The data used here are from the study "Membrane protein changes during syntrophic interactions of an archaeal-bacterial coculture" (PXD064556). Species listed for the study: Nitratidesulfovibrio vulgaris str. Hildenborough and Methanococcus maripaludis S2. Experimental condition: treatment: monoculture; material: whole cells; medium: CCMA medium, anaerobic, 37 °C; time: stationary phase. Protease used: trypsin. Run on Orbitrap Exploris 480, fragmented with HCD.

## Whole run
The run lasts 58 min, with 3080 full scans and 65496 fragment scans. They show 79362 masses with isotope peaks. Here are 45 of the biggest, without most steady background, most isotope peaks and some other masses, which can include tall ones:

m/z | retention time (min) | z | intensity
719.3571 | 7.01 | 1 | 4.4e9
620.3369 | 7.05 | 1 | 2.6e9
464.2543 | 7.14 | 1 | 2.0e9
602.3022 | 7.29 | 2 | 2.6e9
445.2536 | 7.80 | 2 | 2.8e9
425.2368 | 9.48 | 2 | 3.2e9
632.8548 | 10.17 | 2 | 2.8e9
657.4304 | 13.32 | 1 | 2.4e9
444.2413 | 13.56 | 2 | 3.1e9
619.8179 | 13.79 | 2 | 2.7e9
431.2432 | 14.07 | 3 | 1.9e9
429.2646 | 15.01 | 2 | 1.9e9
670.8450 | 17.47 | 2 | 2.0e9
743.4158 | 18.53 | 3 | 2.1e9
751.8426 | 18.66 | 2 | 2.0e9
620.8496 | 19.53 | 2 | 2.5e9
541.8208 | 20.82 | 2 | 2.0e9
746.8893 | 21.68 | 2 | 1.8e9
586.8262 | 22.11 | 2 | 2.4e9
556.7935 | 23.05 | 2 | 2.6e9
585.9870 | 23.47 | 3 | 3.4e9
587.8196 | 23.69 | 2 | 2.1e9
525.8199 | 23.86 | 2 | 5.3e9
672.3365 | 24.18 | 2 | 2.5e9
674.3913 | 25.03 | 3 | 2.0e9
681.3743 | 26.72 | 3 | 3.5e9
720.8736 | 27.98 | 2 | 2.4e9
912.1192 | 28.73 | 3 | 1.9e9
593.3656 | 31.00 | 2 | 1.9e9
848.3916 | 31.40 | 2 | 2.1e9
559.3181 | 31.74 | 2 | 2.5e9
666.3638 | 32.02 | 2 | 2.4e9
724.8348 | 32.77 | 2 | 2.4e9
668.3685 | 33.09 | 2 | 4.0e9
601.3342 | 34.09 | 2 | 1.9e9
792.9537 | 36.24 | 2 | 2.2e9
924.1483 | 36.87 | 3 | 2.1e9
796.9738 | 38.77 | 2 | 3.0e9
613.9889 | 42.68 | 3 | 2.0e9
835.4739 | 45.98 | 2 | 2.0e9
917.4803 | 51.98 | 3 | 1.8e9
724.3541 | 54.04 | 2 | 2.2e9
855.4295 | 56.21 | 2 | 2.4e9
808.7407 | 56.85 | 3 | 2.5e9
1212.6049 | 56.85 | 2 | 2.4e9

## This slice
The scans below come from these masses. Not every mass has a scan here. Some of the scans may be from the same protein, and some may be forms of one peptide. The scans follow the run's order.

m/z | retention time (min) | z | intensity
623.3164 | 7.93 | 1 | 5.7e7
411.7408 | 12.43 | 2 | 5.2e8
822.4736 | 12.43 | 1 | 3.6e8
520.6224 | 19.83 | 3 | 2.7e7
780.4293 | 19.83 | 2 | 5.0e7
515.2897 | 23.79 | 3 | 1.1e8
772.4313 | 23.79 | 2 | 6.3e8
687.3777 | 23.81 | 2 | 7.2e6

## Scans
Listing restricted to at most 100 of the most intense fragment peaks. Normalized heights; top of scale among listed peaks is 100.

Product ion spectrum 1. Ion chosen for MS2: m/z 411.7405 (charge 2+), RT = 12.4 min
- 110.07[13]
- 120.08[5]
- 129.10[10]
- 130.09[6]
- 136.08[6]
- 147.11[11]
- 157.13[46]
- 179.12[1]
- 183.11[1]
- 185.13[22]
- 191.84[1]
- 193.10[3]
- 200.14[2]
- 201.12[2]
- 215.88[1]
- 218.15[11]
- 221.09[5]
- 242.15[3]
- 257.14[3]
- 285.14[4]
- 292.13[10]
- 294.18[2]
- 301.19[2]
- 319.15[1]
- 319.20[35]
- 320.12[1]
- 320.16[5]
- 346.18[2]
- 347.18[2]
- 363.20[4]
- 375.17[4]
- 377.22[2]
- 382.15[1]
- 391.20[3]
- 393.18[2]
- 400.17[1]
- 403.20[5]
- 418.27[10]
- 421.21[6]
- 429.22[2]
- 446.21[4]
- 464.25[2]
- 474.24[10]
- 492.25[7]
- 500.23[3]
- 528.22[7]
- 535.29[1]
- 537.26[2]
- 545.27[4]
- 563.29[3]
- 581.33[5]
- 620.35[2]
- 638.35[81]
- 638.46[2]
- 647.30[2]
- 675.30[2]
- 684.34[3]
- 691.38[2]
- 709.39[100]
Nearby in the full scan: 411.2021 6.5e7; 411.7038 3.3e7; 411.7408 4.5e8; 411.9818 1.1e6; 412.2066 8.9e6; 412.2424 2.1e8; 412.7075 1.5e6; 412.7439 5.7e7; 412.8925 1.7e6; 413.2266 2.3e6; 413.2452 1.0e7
Marked peaks: 147.11 [y1 +K]; 218.15 [y2 +A]; 319.20 [y3 +T]; 418.27 [y4 +V]; 581.33 [y5 +Y]; 638.35 [y6 +G]; 709.39 [y7 +A]; 185.13 [b2 +IA]; 242.15 [b3 +G]; 129.10 [y1-H2O]; 130.09 [y1-NH3]; 200.14 [y2-H2O]; 201.12 [y2-NH3]; 301.19 [y3-H2O]; 691.38 [y7-H2O]; 157.13 [a2]; 193.10 [GY-CO internal]; 221.09 [GY internal]; 292.13 [AGY internal]; 320.16 [GYV internal]; 391.20 [AGYV internal]; 421.21 [GYVT internal]; 136.08 [Y immonium]
Peptide call: IAGYVTAK
Probability correct: 99%

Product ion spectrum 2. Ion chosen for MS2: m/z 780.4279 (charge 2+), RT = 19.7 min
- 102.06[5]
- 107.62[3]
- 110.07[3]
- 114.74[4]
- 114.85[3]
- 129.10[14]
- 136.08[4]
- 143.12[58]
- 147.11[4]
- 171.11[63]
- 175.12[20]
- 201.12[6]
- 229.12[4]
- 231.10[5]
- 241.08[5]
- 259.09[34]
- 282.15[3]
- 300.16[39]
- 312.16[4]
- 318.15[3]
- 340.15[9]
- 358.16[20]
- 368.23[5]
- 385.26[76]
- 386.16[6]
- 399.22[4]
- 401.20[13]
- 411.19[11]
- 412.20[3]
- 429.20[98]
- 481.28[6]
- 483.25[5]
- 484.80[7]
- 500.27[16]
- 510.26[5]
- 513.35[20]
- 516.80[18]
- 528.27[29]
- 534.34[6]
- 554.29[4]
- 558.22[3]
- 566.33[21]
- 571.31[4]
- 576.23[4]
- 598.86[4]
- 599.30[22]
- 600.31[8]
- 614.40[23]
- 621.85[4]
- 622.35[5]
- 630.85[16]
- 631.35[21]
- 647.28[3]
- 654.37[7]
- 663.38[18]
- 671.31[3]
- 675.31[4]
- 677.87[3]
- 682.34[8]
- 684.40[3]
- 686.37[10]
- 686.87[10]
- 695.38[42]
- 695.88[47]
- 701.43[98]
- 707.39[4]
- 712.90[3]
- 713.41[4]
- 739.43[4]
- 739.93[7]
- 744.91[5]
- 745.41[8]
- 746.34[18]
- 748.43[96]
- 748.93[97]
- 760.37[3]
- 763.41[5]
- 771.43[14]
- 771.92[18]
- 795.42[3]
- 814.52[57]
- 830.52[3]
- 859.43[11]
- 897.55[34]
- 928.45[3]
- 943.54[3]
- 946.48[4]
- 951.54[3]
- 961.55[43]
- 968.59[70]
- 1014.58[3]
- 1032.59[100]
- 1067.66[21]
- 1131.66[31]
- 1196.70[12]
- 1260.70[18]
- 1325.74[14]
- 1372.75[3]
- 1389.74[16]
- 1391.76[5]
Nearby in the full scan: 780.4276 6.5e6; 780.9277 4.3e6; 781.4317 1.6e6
Marked peaks: 175.12 [y1 +R]; 385.26 [y3 +PL]; 513.35 [y4 +K]; 614.40 [y5 +T]; 701.43 [y6 +S]; 814.52 [y7 +I]; 961.55 [y8 +M[Oxidation]]; 481.28 [y8++]; 1032.59 [y9 +A]; 516.80 [y9++]; 1131.66 [y10 +V]; 566.33 [y10++]; 1260.70 [y11 +E]; 630.85 [y11++]; 1389.74 [y12 +E]; 695.38 [y12++]; 744.91 [y13++ +V]; 171.11 [b2 +AV]; 300.16 [b3 +E]; 429.20 [b4 +E]; 528.27 [b5 +V]; 746.34 [b7 +AM[Oxidation]]; 859.43 [b8 +I]; 368.23 [y3-NH3]; 684.40 [y6-NH3]; 897.55 [y8-CH4SO]; 943.54 [y8-H2O]; 968.59 [y9-CH4SO]; 1014.58 [y9-H2O]; 484.80 [y9-CH4SO++]; 1067.66 [y10-CH4SO]; 534.34 [y10-CH4SO++]; 1196.70 [y11-CH4SO]; 598.86 [y11-CH4SO++]; 621.85 [y11-H2O++]; 1325.74 [y12-CH4SO]; 663.38 [y12-CH4SO++]; 686.37 [y12-H2O++]; 282.15 [b3-H2O]; 411.19 [b4-H2O]; 510.26 [b5-H2O]; 682.34 [b7-CH4SO]; 928.45 [b9-H2O]; 143.12 [a2]; 401.20 [a4]; 500.27 [a5]; 748.43 [precursor-CH4SO++]; 771.43 [precursor-H2O++]; 771.92 [precursor-NH3++]; 201.12 [IS internal]; 229.12 [VE internal]; 231.10 [EE-CO internal]; 241.08 [EE-H2O internal]; 259.09 [EE internal]; 318.15 [VAM[Oxidation] internal]; 340.15 [VEE-H2O internal]; 358.16 [VEE internal]; 102.06 [E immonium]; 622.35 [y11-H2O++ M+1]; 631.35 [y11++ M+1]; 686.87 [y12-H2O++ M+1]; 695.88 [y12++ M+1]; 745.41 [y13++ M+1]; 748.93 [precursor-CH4SO++ M+1]
Peptide call: AVEEVAM[Oxidation]ISTKPLR
Probability correct: 99%

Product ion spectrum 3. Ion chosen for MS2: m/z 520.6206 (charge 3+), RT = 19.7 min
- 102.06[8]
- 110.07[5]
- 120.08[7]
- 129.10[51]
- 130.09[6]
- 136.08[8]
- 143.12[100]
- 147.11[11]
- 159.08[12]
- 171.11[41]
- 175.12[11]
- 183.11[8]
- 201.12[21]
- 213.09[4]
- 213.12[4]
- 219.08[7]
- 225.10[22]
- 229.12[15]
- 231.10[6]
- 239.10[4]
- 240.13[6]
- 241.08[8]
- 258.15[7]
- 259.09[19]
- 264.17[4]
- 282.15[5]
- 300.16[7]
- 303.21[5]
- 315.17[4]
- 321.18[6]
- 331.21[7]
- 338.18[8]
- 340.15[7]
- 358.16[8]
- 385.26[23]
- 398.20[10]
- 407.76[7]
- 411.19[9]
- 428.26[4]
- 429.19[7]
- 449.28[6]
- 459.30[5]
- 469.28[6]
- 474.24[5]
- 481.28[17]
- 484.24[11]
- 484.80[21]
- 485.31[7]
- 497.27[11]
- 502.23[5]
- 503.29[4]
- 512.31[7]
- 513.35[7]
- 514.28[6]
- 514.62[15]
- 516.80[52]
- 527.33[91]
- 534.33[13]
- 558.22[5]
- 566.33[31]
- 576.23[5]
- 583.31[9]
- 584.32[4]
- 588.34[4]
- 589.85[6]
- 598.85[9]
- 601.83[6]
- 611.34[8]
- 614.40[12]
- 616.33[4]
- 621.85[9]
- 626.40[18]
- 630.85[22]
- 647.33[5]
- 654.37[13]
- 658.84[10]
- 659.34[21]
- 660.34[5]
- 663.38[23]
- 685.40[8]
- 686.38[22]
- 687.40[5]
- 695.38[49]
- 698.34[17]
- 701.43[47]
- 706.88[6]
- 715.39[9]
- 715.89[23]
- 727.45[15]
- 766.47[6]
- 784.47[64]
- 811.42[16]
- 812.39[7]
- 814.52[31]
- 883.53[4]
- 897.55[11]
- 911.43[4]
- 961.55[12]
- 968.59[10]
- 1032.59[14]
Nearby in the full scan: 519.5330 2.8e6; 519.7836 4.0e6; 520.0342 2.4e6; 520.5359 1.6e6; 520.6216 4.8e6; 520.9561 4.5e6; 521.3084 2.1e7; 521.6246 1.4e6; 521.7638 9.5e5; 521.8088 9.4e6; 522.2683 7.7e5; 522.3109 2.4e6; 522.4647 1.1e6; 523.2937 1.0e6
The same neutral mass as scan 2, in a different charge state and at about the same time. Shared peaks include that scan's y7, y8, y8++, y9, y9++, y10++, y11++ and y12++.
Marked peaks: 175.12 [y1 +R]; 385.26 [y3 +PL]; 513.35 [y4 +K]; 614.40 [y5 +T]; 701.43 [y6 +S]; 814.52 [y7 +I]; 407.76 [y7++]; 961.55 [y8 +M[Oxidation]]; 481.28 [y8++]; 1032.59 [y9 +A]; 516.80 [y9++]; 566.33 [y10++ +V]; 630.85 [y11++ +E]; 695.38 [y12++ +E]; 171.11 [b2 +AV]; 300.16 [b3 +E]; 897.55 [y8-CH4SO]; 449.28 [y8-CH4SO++]; 968.59 [y9-CH4SO]; 484.80 [y9-CH4SO++]; 534.33 [y10-CH4SO++]; 598.85 [y11-CH4SO++]; 621.85 [y11-H2O++]; 663.38 [y12-CH4SO++]; 282.15 [b3-H2O]; 411.19 [b4-H2O]; 143.12 [a2]; 514.62 [precursor-H2O+++]; 340.15 [VEE-H2O internal]; 358.16 [VEE internal]; 102.06 [E immonium]
Peptide call: AVEEVAM[Oxidation]ISTKPLR
Probability correct: 99%
Looks chimeric with: RYPGGQLDKFEVPEKGVR (4+, m/z 519.53): 331.21 [y3]; 459.30 [y4]; 685.40 [y6]; 784.47 [y7]

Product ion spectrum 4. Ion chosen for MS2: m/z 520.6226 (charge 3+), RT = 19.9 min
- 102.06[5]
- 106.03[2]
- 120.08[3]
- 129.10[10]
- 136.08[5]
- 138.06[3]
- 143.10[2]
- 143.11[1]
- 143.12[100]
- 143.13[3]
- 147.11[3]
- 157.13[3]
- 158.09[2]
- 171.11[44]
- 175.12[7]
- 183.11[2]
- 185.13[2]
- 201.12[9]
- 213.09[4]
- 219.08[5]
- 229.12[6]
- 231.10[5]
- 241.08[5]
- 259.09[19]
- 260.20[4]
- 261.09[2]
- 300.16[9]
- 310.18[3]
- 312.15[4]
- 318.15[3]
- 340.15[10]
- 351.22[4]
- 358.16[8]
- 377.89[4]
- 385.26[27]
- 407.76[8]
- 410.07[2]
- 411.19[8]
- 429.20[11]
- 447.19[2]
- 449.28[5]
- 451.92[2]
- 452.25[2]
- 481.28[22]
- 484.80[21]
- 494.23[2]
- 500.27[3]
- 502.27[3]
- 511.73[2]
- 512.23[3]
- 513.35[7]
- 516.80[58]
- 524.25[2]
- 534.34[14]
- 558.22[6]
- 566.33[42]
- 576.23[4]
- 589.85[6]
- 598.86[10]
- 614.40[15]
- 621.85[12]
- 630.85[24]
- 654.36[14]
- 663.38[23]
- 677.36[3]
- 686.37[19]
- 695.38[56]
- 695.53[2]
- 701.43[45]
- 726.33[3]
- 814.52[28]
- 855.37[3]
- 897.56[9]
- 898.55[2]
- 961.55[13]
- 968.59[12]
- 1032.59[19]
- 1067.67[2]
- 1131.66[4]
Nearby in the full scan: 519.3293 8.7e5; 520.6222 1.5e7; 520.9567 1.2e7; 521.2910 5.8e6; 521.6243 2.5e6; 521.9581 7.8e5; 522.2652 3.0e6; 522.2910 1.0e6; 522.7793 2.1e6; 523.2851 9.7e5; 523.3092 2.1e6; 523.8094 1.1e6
Same neutral mass as scan 2, in a different charge state and at about the same time. Recurring here: that scan's y8, y8++, y9, y9++, y10, y10++, y11++ and y12++.
Marked peaks: 175.12 [y1 +R]; 385.26 [y3 +PL]; 513.35 [y4 +K]; 614.40 [y5 +T]; 701.43 [y6 +S]; 351.22 [y6++]; 814.52 [y7 +I]; 407.76 [y7++]; 961.55 [y8 +M[Oxidation]]; 481.28 [y8++]; 1032.59 [y9 +A]; 516.80 [y9++]; 1131.66 [y10 +V]; 566.33 [y10++]; 630.85 [y11++ +E]; 695.38 [y12++ +E]; 171.11 [b2 +AV]; 300.16 [b3 +E]; 429.20 [b4 +E]; 158.09 [y1-NH3]; 897.56 [y8-CH4SO]; 449.28 [y8-CH4SO++]; 968.59 [y9-CH4SO]; 484.80 [y9-CH4SO++]; 1067.67 [y10-CH4SO]; 534.34 [y10-CH4SO++]; 598.86 [y11-CH4SO++]; 621.85 [y11-H2O++]; 663.38 [y12-CH4SO++]; 686.37 [y12-H2O++]; 411.19 [b4-H2O]; 143.12 [a2]; 183.11 [IS-H2O internal]; 201.12 [IS internal]; 219.08 [AM[Oxidation] internal]; 229.12 [VE internal]; 231.10 [EE-CO internal]; 241.08 [EE-H2O internal]; 259.09 [EE internal]; 318.15 [VAM[Oxidation] internal]; 340.15 [VEE-H2O internal]; 358.16 [VEE internal]; 447.19 [EVAM[Oxidation] internal]; 102.06 [E immonium]
Peptide call: AVEEVAM[Oxidation]ISTKPLR
Probability correct: 99%

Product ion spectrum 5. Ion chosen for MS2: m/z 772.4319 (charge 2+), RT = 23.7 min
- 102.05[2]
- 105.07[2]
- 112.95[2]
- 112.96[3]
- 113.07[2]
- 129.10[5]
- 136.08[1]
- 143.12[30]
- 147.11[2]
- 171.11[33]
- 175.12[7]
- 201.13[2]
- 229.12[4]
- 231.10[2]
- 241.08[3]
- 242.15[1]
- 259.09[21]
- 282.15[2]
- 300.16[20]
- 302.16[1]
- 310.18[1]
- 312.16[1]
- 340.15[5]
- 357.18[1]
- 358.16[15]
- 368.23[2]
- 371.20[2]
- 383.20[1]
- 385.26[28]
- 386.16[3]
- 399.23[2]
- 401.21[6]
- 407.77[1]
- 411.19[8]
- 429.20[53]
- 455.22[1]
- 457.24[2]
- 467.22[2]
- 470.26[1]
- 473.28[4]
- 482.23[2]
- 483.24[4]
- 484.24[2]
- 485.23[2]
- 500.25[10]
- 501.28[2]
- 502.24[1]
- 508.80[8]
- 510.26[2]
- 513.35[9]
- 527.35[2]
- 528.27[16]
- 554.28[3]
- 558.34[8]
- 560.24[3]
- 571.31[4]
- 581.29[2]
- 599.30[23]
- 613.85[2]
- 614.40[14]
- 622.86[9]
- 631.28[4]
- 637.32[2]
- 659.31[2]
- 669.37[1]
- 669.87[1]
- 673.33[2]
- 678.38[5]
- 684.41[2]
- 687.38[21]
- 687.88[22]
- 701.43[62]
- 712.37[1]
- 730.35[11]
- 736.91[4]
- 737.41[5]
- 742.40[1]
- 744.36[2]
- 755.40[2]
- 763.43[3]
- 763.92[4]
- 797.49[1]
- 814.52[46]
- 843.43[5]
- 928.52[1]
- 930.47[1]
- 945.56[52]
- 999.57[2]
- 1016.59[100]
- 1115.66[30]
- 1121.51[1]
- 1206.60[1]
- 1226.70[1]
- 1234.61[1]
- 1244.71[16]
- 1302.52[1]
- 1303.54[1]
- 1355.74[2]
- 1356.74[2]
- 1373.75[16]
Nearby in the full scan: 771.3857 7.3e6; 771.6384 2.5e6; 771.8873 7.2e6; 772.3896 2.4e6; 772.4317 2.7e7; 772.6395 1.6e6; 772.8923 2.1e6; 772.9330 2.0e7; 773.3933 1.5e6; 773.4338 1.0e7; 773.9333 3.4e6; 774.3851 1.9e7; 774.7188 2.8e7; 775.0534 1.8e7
Compared with scan 3, this peptide measures about 15.99 Da lighter. Recurring here: scan 3's b3, y1, y3, y4, y5, y6, y7 and y7++. Shifted by that mass, divided by the ion's charge: scan 3's y8 to 945.56, y8++ to 473.28, y9 to 1016.59, y9++ to 508.80, y10++ to 558.34.
Marked peaks: 175.12 [y1 +R]; 385.26 [y3 +PL]; 513.35 [y4 +K]; 614.40 [y5 +T]; 701.43 [y6 +S]; 814.52 [y7 +I]; 407.77 [y7++]; 945.56 [y8 +M]; 473.28 [y8++]; 1016.59 [y9 +A]; 508.80 [y9++]; 1115.66 [y10 +V]; 558.34 [y10++]; 1244.71 [y11 +E]; 622.86 [y11++]; 1373.75 [y12 +E]; 687.38 [y12++]; 736.91 [y13++ +V]; 171.11 [b2 +AV]; 300.16 [b3 +E]; 429.20 [b4 +E]; 528.27 [b5 +V]; 599.30 [b6 +A]; 730.35 [b7 +M]; 843.43 [b8 +I]; 930.47 [b9 +S]; 368.23 [y3-NH3]; 684.41 [y6-NH3]; 797.49 [y7-NH3]; 928.52 [y8-NH3]; 999.57 [y9-NH3]; 1226.70 [y11-H2O]; 613.85 [y11-H2O++]; 1355.74 [y12-H2O]; 678.38 [y12-H2O++]; 282.15 [b3-H2O]; 411.19 [b4-H2O]; 510.26 [b5-H2O]; 581.29 [b6-H2O]; 143.12 [a2]; 401.21 [a4]; 571.31 [a6]; 763.43 [precursor-H2O++]; 763.92 [precursor-NH3++]; 201.13 [IS internal]; 229.12 [VE internal]; 231.10 [EE-CO internal]; 241.08 [EE-H2O internal]; 259.09 [EE internal]; 302.16 [VAM internal]; 340.15 [VEE-H2O internal]; 358.16 [VEE internal]; 102.05 [E immonium]; 687.88 [y12++ M+1]; 737.41 [y13++ M+1]; 1356.74 [y12-H2O M+1]
Peptide call: AVEEVAMISTKPLR
Probability correct: 99%

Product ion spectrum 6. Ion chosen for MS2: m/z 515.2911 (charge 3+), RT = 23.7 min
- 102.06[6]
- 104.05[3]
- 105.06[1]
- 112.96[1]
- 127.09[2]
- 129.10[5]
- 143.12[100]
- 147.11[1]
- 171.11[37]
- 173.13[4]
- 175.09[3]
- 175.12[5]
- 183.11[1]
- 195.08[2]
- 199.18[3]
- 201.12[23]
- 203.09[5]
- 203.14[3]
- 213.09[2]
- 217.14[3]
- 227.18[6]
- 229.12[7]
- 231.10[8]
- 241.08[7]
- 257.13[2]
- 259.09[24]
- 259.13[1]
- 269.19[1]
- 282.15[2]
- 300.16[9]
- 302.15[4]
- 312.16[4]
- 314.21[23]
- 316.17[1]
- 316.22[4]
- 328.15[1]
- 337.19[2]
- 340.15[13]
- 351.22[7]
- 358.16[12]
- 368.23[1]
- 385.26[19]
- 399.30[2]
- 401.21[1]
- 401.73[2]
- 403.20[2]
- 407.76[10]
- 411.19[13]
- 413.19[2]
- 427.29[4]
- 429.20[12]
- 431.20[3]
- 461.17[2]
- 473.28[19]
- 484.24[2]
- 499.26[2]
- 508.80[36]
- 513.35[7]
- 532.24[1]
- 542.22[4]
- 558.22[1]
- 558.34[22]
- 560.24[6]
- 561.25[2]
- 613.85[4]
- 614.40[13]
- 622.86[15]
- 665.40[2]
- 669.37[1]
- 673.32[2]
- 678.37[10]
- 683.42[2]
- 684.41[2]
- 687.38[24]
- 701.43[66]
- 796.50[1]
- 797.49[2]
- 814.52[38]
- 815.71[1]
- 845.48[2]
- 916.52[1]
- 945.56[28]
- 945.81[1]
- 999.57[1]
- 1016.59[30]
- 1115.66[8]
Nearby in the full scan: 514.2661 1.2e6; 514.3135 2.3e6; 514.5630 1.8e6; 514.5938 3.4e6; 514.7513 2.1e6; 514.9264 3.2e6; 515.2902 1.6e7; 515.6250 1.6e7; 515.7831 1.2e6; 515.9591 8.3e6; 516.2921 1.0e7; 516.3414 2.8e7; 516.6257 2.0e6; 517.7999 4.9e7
The same neutral mass as scan 5, in a different charge state and at about the same time. The peaks in common include that scan's y8, y8++, y9, y9++, y10, y10++, y11++ and y12++.
Marked peaks: 175.12 [y1 +R]; 385.26 [y3 +PL]; 513.35 [y4 +K]; 614.40 [y5 +T]; 701.43 [y6 +S]; 351.22 [y6++]; 814.52 [y7 +I]; 407.76 [y7++]; 945.56 [y8 +M]; 473.28 [y8++]; 1016.59 [y9 +A]; 508.80 [y9++]; 1115.66 [y10 +V]; 558.34 [y10++]; 622.86 [y11++ +E]; 687.38 [y12++ +E]; 171.11 [b2 +AV]; 300.16 [b3 +E]; 429.20 [b4 +E]; 368.23 [y3-NH3]; 683.42 [y6-H2O]; 684.41 [y6-NH3]; 796.50 [y7-H2O]; 797.49 [y7-NH3]; 999.57 [y9-NH3]; 613.85 [y11-H2O++]; 678.37 [y12-H2O++]; 282.15 [b3-H2O]; 411.19 [b4-H2O]; 143.12 [a2]; 401.21 [a4]; 173.13 [IS-CO internal]; 175.09 [AM-CO internal]; 183.11 [IS-H2O internal]; 201.12 [IS internal]; 203.09 [AM internal]; 229.12 [VE internal]; 231.10 [EE-CO internal]; 241.08 [EE-H2O internal]; 259.09 [EE internal]; 302.15 [VAM internal]; 316.17 [AMI internal]; 340.15 [VEE-H2O internal]; 358.16 [VEE internal]; 403.20 [AMIS internal]; 431.20 [EVAM internal]; 102.06 [E immonium]; 104.05 [M immonium]
Peptide call: AVEEVAMISTKPLR
Probability correct: 99%

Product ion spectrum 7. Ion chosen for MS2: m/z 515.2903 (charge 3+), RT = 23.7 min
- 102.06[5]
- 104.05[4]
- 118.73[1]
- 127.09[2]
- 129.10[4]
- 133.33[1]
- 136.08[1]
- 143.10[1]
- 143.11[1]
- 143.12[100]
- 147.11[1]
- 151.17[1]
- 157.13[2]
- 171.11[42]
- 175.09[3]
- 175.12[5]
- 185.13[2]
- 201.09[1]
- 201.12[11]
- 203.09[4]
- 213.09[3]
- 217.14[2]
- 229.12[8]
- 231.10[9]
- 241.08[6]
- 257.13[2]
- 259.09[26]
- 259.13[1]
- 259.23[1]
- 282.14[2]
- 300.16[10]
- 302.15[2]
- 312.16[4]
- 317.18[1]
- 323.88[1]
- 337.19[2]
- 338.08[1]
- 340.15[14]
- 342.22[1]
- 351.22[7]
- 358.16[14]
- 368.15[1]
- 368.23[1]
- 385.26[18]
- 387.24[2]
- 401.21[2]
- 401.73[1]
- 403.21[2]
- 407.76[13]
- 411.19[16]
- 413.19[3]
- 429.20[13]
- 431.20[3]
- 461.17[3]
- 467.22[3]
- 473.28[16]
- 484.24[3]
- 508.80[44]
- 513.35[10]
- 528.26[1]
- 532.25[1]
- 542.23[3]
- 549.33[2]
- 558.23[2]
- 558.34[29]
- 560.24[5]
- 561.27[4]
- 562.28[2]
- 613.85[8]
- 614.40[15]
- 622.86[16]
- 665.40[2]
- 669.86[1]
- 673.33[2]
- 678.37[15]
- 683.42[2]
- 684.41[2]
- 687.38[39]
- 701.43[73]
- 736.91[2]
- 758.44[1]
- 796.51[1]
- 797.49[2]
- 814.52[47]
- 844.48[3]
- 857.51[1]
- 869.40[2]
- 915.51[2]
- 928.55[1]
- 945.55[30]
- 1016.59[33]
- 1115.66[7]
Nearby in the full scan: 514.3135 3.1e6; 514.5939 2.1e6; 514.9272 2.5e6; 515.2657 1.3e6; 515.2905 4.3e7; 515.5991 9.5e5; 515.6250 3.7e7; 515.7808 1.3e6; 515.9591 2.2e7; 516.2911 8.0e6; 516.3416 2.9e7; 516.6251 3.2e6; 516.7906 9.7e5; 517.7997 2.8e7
The same neutral mass as scan 5, at another charge and at about the same time. Recurring here: that scan's y8++, y9, y9++, y10, y10++, y11++, y12++ and y13++.
Marked peaks: 175.12 [y1 +R]; 385.26 [y3 +PL]; 513.35 [y4 +K]; 614.40 [y5 +T]; 701.43 [y6 +S]; 351.22 [y6++]; 814.52 [y7 +I]; 407.76 [y7++]; 945.55 [y8 +M]; 473.28 [y8++]; 1016.59 [y9 +A]; 508.80 [y9++]; 1115.66 [y10 +V]; 558.34 [y10++]; 622.86 [y11++ +E]; 687.38 [y12++ +E]; 736.91 [y13++ +V]; 171.11 [b2 +AV]; 300.16 [b3 +E]; 429.20 [b4 +E]; 528.26 [b5 +V]; 368.23 [y3-NH3]; 683.42 [y6-H2O]; 684.41 [y6-NH3]; 342.22 [y6-H2O++]; 796.51 [y7-H2O]; 797.49 [y7-NH3]; 549.33 [y10-H2O++]; 613.85 [y11-H2O++]; 678.37 [y12-H2O++]; 282.14 [b3-H2O]; 411.19 [b4-H2O]; 143.12 [a2]; 401.21 [a4]; 175.09 [AM-CO internal]; 201.12 [IS internal]; 203.09 [AM internal]; 229.12 [VE internal]; 231.10 [EE-CO internal]; 241.08 [EE-H2O internal]; 259.09 [EE internal]; 302.15 [VAM internal]; 317.18 [STK internal]; 340.15 [VEE-H2O internal]; 358.16 [VEE internal]; 431.20 [EVAM internal]; 102.06 [E immonium]; 104.05 [M immonium]
Peptide call: AVEEVAMISTKPLR
Probability correct: 99%

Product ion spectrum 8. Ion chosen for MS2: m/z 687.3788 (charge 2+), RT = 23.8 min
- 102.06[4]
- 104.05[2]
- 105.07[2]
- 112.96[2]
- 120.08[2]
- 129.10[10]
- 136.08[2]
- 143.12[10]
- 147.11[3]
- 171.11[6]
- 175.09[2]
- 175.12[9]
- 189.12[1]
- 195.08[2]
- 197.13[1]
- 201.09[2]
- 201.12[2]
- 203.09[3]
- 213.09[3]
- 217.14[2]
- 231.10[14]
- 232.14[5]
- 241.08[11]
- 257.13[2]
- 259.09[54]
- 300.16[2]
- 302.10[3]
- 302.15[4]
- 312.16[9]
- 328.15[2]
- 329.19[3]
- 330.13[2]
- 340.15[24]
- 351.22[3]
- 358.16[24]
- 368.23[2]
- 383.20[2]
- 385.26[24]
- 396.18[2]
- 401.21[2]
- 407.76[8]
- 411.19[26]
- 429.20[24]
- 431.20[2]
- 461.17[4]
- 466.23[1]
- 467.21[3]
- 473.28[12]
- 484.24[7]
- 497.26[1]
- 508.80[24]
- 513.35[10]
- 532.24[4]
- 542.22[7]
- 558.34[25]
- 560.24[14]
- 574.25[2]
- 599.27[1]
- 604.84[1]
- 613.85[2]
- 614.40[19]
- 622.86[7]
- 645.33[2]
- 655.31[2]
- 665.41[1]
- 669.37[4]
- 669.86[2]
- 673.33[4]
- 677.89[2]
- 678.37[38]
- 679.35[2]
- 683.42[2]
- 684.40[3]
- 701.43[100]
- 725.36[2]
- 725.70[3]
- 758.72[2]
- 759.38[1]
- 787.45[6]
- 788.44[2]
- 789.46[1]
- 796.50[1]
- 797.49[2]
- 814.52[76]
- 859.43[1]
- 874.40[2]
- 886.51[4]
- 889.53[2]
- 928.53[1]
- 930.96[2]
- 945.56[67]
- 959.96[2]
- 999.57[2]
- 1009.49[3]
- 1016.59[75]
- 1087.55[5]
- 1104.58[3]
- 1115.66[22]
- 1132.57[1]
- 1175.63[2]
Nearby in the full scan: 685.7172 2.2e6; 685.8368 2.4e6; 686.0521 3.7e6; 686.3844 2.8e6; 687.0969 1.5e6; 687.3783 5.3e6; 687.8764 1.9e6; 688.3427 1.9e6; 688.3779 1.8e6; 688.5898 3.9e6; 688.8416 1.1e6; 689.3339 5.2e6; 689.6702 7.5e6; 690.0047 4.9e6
Against scan 7, the neutral mass is about 170.11 Da lighter. The two peak together, so the shorter may have broken off the longer in the ion source. Recurring here: that scan's y7++, y8, y8++, y9, y9++, y10, y10++ and y11++. Shifted by that mass: scan 7's b4 to 259.09 (b2 here), b5 to 358.16 (b3 here).
Marked peaks: 175.12 [y1 +R]; 385.26 [y3 +PL]; 513.35 [y4 +K]; 614.40 [y5 +T]; 701.43 [y6 +S]; 351.22 [y6++]; 814.52 [y7 +I]; 407.76 [y7++]; 945.56 [y8 +M]; 473.28 [y8++]; 1016.59 [y9 +A]; 508.80 [y9++]; 1115.66 [y10 +V]; 558.34 [y10++]; 622.86 [y11++ +E]; 259.09 [b2 +EE]; 358.16 [b3 +V]; 429.20 [b4 +A]; 560.24 [b5 +M]; 673.33 [b6 +I]; 368.23 [y3-NH3]; 683.42 [y6-H2O]; 684.40 [y6-NH3]; 796.50 [y7-H2O]; 797.49 [y7-NH3]; 928.53 [y8-NH3]; 999.57 [y9-NH3]; 613.85 [y11-H2O++]; 241.08 [b2-H2O]; 340.15 [b3-H2O]; 411.19 [b4-H2O]; 542.22 [b5-H2O]; 655.31 [b6-H2O]; 102.06 [a1]; 231.10 [a2]; 532.24 [a5]; 645.33 [a6]; 678.37 [precursor-H2O++]; 143.12 [VA-CO internal]; 171.11 [VA internal]; 175.09 [AM-CO internal]; 201.12 [IS internal]; 203.09 [AM internal]; 300.16 [EVA internal]; 431.20 [EVAM internal]; 104.05 [M immonium]
Peptide call: EEVAMISTKPLR
Probability correct: 99%

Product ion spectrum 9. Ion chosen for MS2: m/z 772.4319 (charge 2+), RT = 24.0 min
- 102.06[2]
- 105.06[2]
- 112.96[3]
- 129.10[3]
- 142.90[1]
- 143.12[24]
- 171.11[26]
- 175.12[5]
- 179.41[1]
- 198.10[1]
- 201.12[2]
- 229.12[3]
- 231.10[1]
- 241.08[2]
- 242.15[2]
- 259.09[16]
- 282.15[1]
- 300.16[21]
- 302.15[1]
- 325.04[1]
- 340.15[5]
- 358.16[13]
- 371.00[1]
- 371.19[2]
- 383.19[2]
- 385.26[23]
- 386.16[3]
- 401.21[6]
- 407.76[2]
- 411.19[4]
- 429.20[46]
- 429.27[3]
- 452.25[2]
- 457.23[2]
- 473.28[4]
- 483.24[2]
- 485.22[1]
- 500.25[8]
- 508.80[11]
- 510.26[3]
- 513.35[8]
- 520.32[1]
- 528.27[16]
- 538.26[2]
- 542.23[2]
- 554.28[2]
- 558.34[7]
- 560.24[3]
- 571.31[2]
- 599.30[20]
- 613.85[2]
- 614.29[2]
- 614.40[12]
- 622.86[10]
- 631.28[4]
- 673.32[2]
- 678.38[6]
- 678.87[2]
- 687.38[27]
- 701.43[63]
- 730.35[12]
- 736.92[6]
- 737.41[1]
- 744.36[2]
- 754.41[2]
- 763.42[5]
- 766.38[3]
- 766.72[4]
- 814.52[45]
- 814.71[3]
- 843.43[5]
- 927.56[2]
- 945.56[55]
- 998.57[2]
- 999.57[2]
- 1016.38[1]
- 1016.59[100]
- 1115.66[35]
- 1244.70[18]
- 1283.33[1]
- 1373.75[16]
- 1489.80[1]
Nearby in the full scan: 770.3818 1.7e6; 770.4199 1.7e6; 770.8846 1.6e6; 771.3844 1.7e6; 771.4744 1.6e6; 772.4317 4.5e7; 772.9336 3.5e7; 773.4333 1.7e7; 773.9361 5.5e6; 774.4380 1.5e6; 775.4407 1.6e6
Same precursor as scan 5 and at about the same time. Recurring here: scan 5's y9++, y10, y10++, y11, y11++, y12, y12++ and y13++.
Marked peaks: 175.12 [y1 +R]; 385.26 [y3 +PL]; 513.35 [y4 +K]; 614.40 [y5 +T]; 701.43 [y6 +S]; 814.52 [y7 +I]; 407.76 [y7++]; 945.56 [y8 +M]; 473.28 [y8++]; 1016.59 [y9 +A]; 508.80 [y9++]; 1115.66 [y10 +V]; 558.34 [y10++]; 1244.70 [y11 +E]; 622.86 [y11++]; 1373.75 [y12 +E]; 687.38 [y12++]; 736.92 [y13++ +V]; 171.11 [b2 +AV]; 300.16 [b3 +E]; 429.20 [b4 +E]; 528.27 [b5 +V]; 599.30 [b6 +A]; 730.35 [b7 +M]; 843.43 [b8 +I]; 999.57 [y9-NH3]; 613.85 [y11-H2O++]; 678.38 [y12-H2O++]; 678.87 [y12-NH3++]; 282.15 [b3-H2O]; 411.19 [b4-H2O]; 510.26 [b5-H2O]; 143.12 [a2]; 401.21 [a4]; 571.31 [a6]; 763.42 [precursor-H2O++]; 201.12 [IS internal]; 229.12 [VE internal]; 231.10 [EE-CO internal]; 241.08 [EE-H2O internal]; 259.09 [EE internal]; 302.15 [VAM internal]; 340.15 [VEE-H2O internal]; 358.16 [VEE internal]; 457.23 [VEEV internal]; 102.06 [E immonium]
Peptide call: AVEEVAMISTKPLR
Probability correct: 99%

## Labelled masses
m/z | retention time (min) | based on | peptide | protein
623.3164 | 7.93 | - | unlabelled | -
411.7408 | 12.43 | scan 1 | IAGYVTAK | rps17e
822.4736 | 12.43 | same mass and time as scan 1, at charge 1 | IAGYVTAK | rps17e
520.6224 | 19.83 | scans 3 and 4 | AVEEVAM[Oxidation]ISTKPLR | rps17e
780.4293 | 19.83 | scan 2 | AVEEVAM[Oxidation]ISTKPLR | rps17e
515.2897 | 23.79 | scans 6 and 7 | AVEEVAMISTKPLR | rps17e
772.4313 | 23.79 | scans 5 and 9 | AVEEVAMISTKPLR | rps17e
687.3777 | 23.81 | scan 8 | EEVAMISTKPLR | rps17e

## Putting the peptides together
- Scans 1, 2, 3, 4, 5, 6, 7, 8 and 9: 3 peptides of Small ribosomal subunit protein eS17 (rps17e, Q6LZP7). These scans cover residues 34-47 and 50-57 of its 63 residues.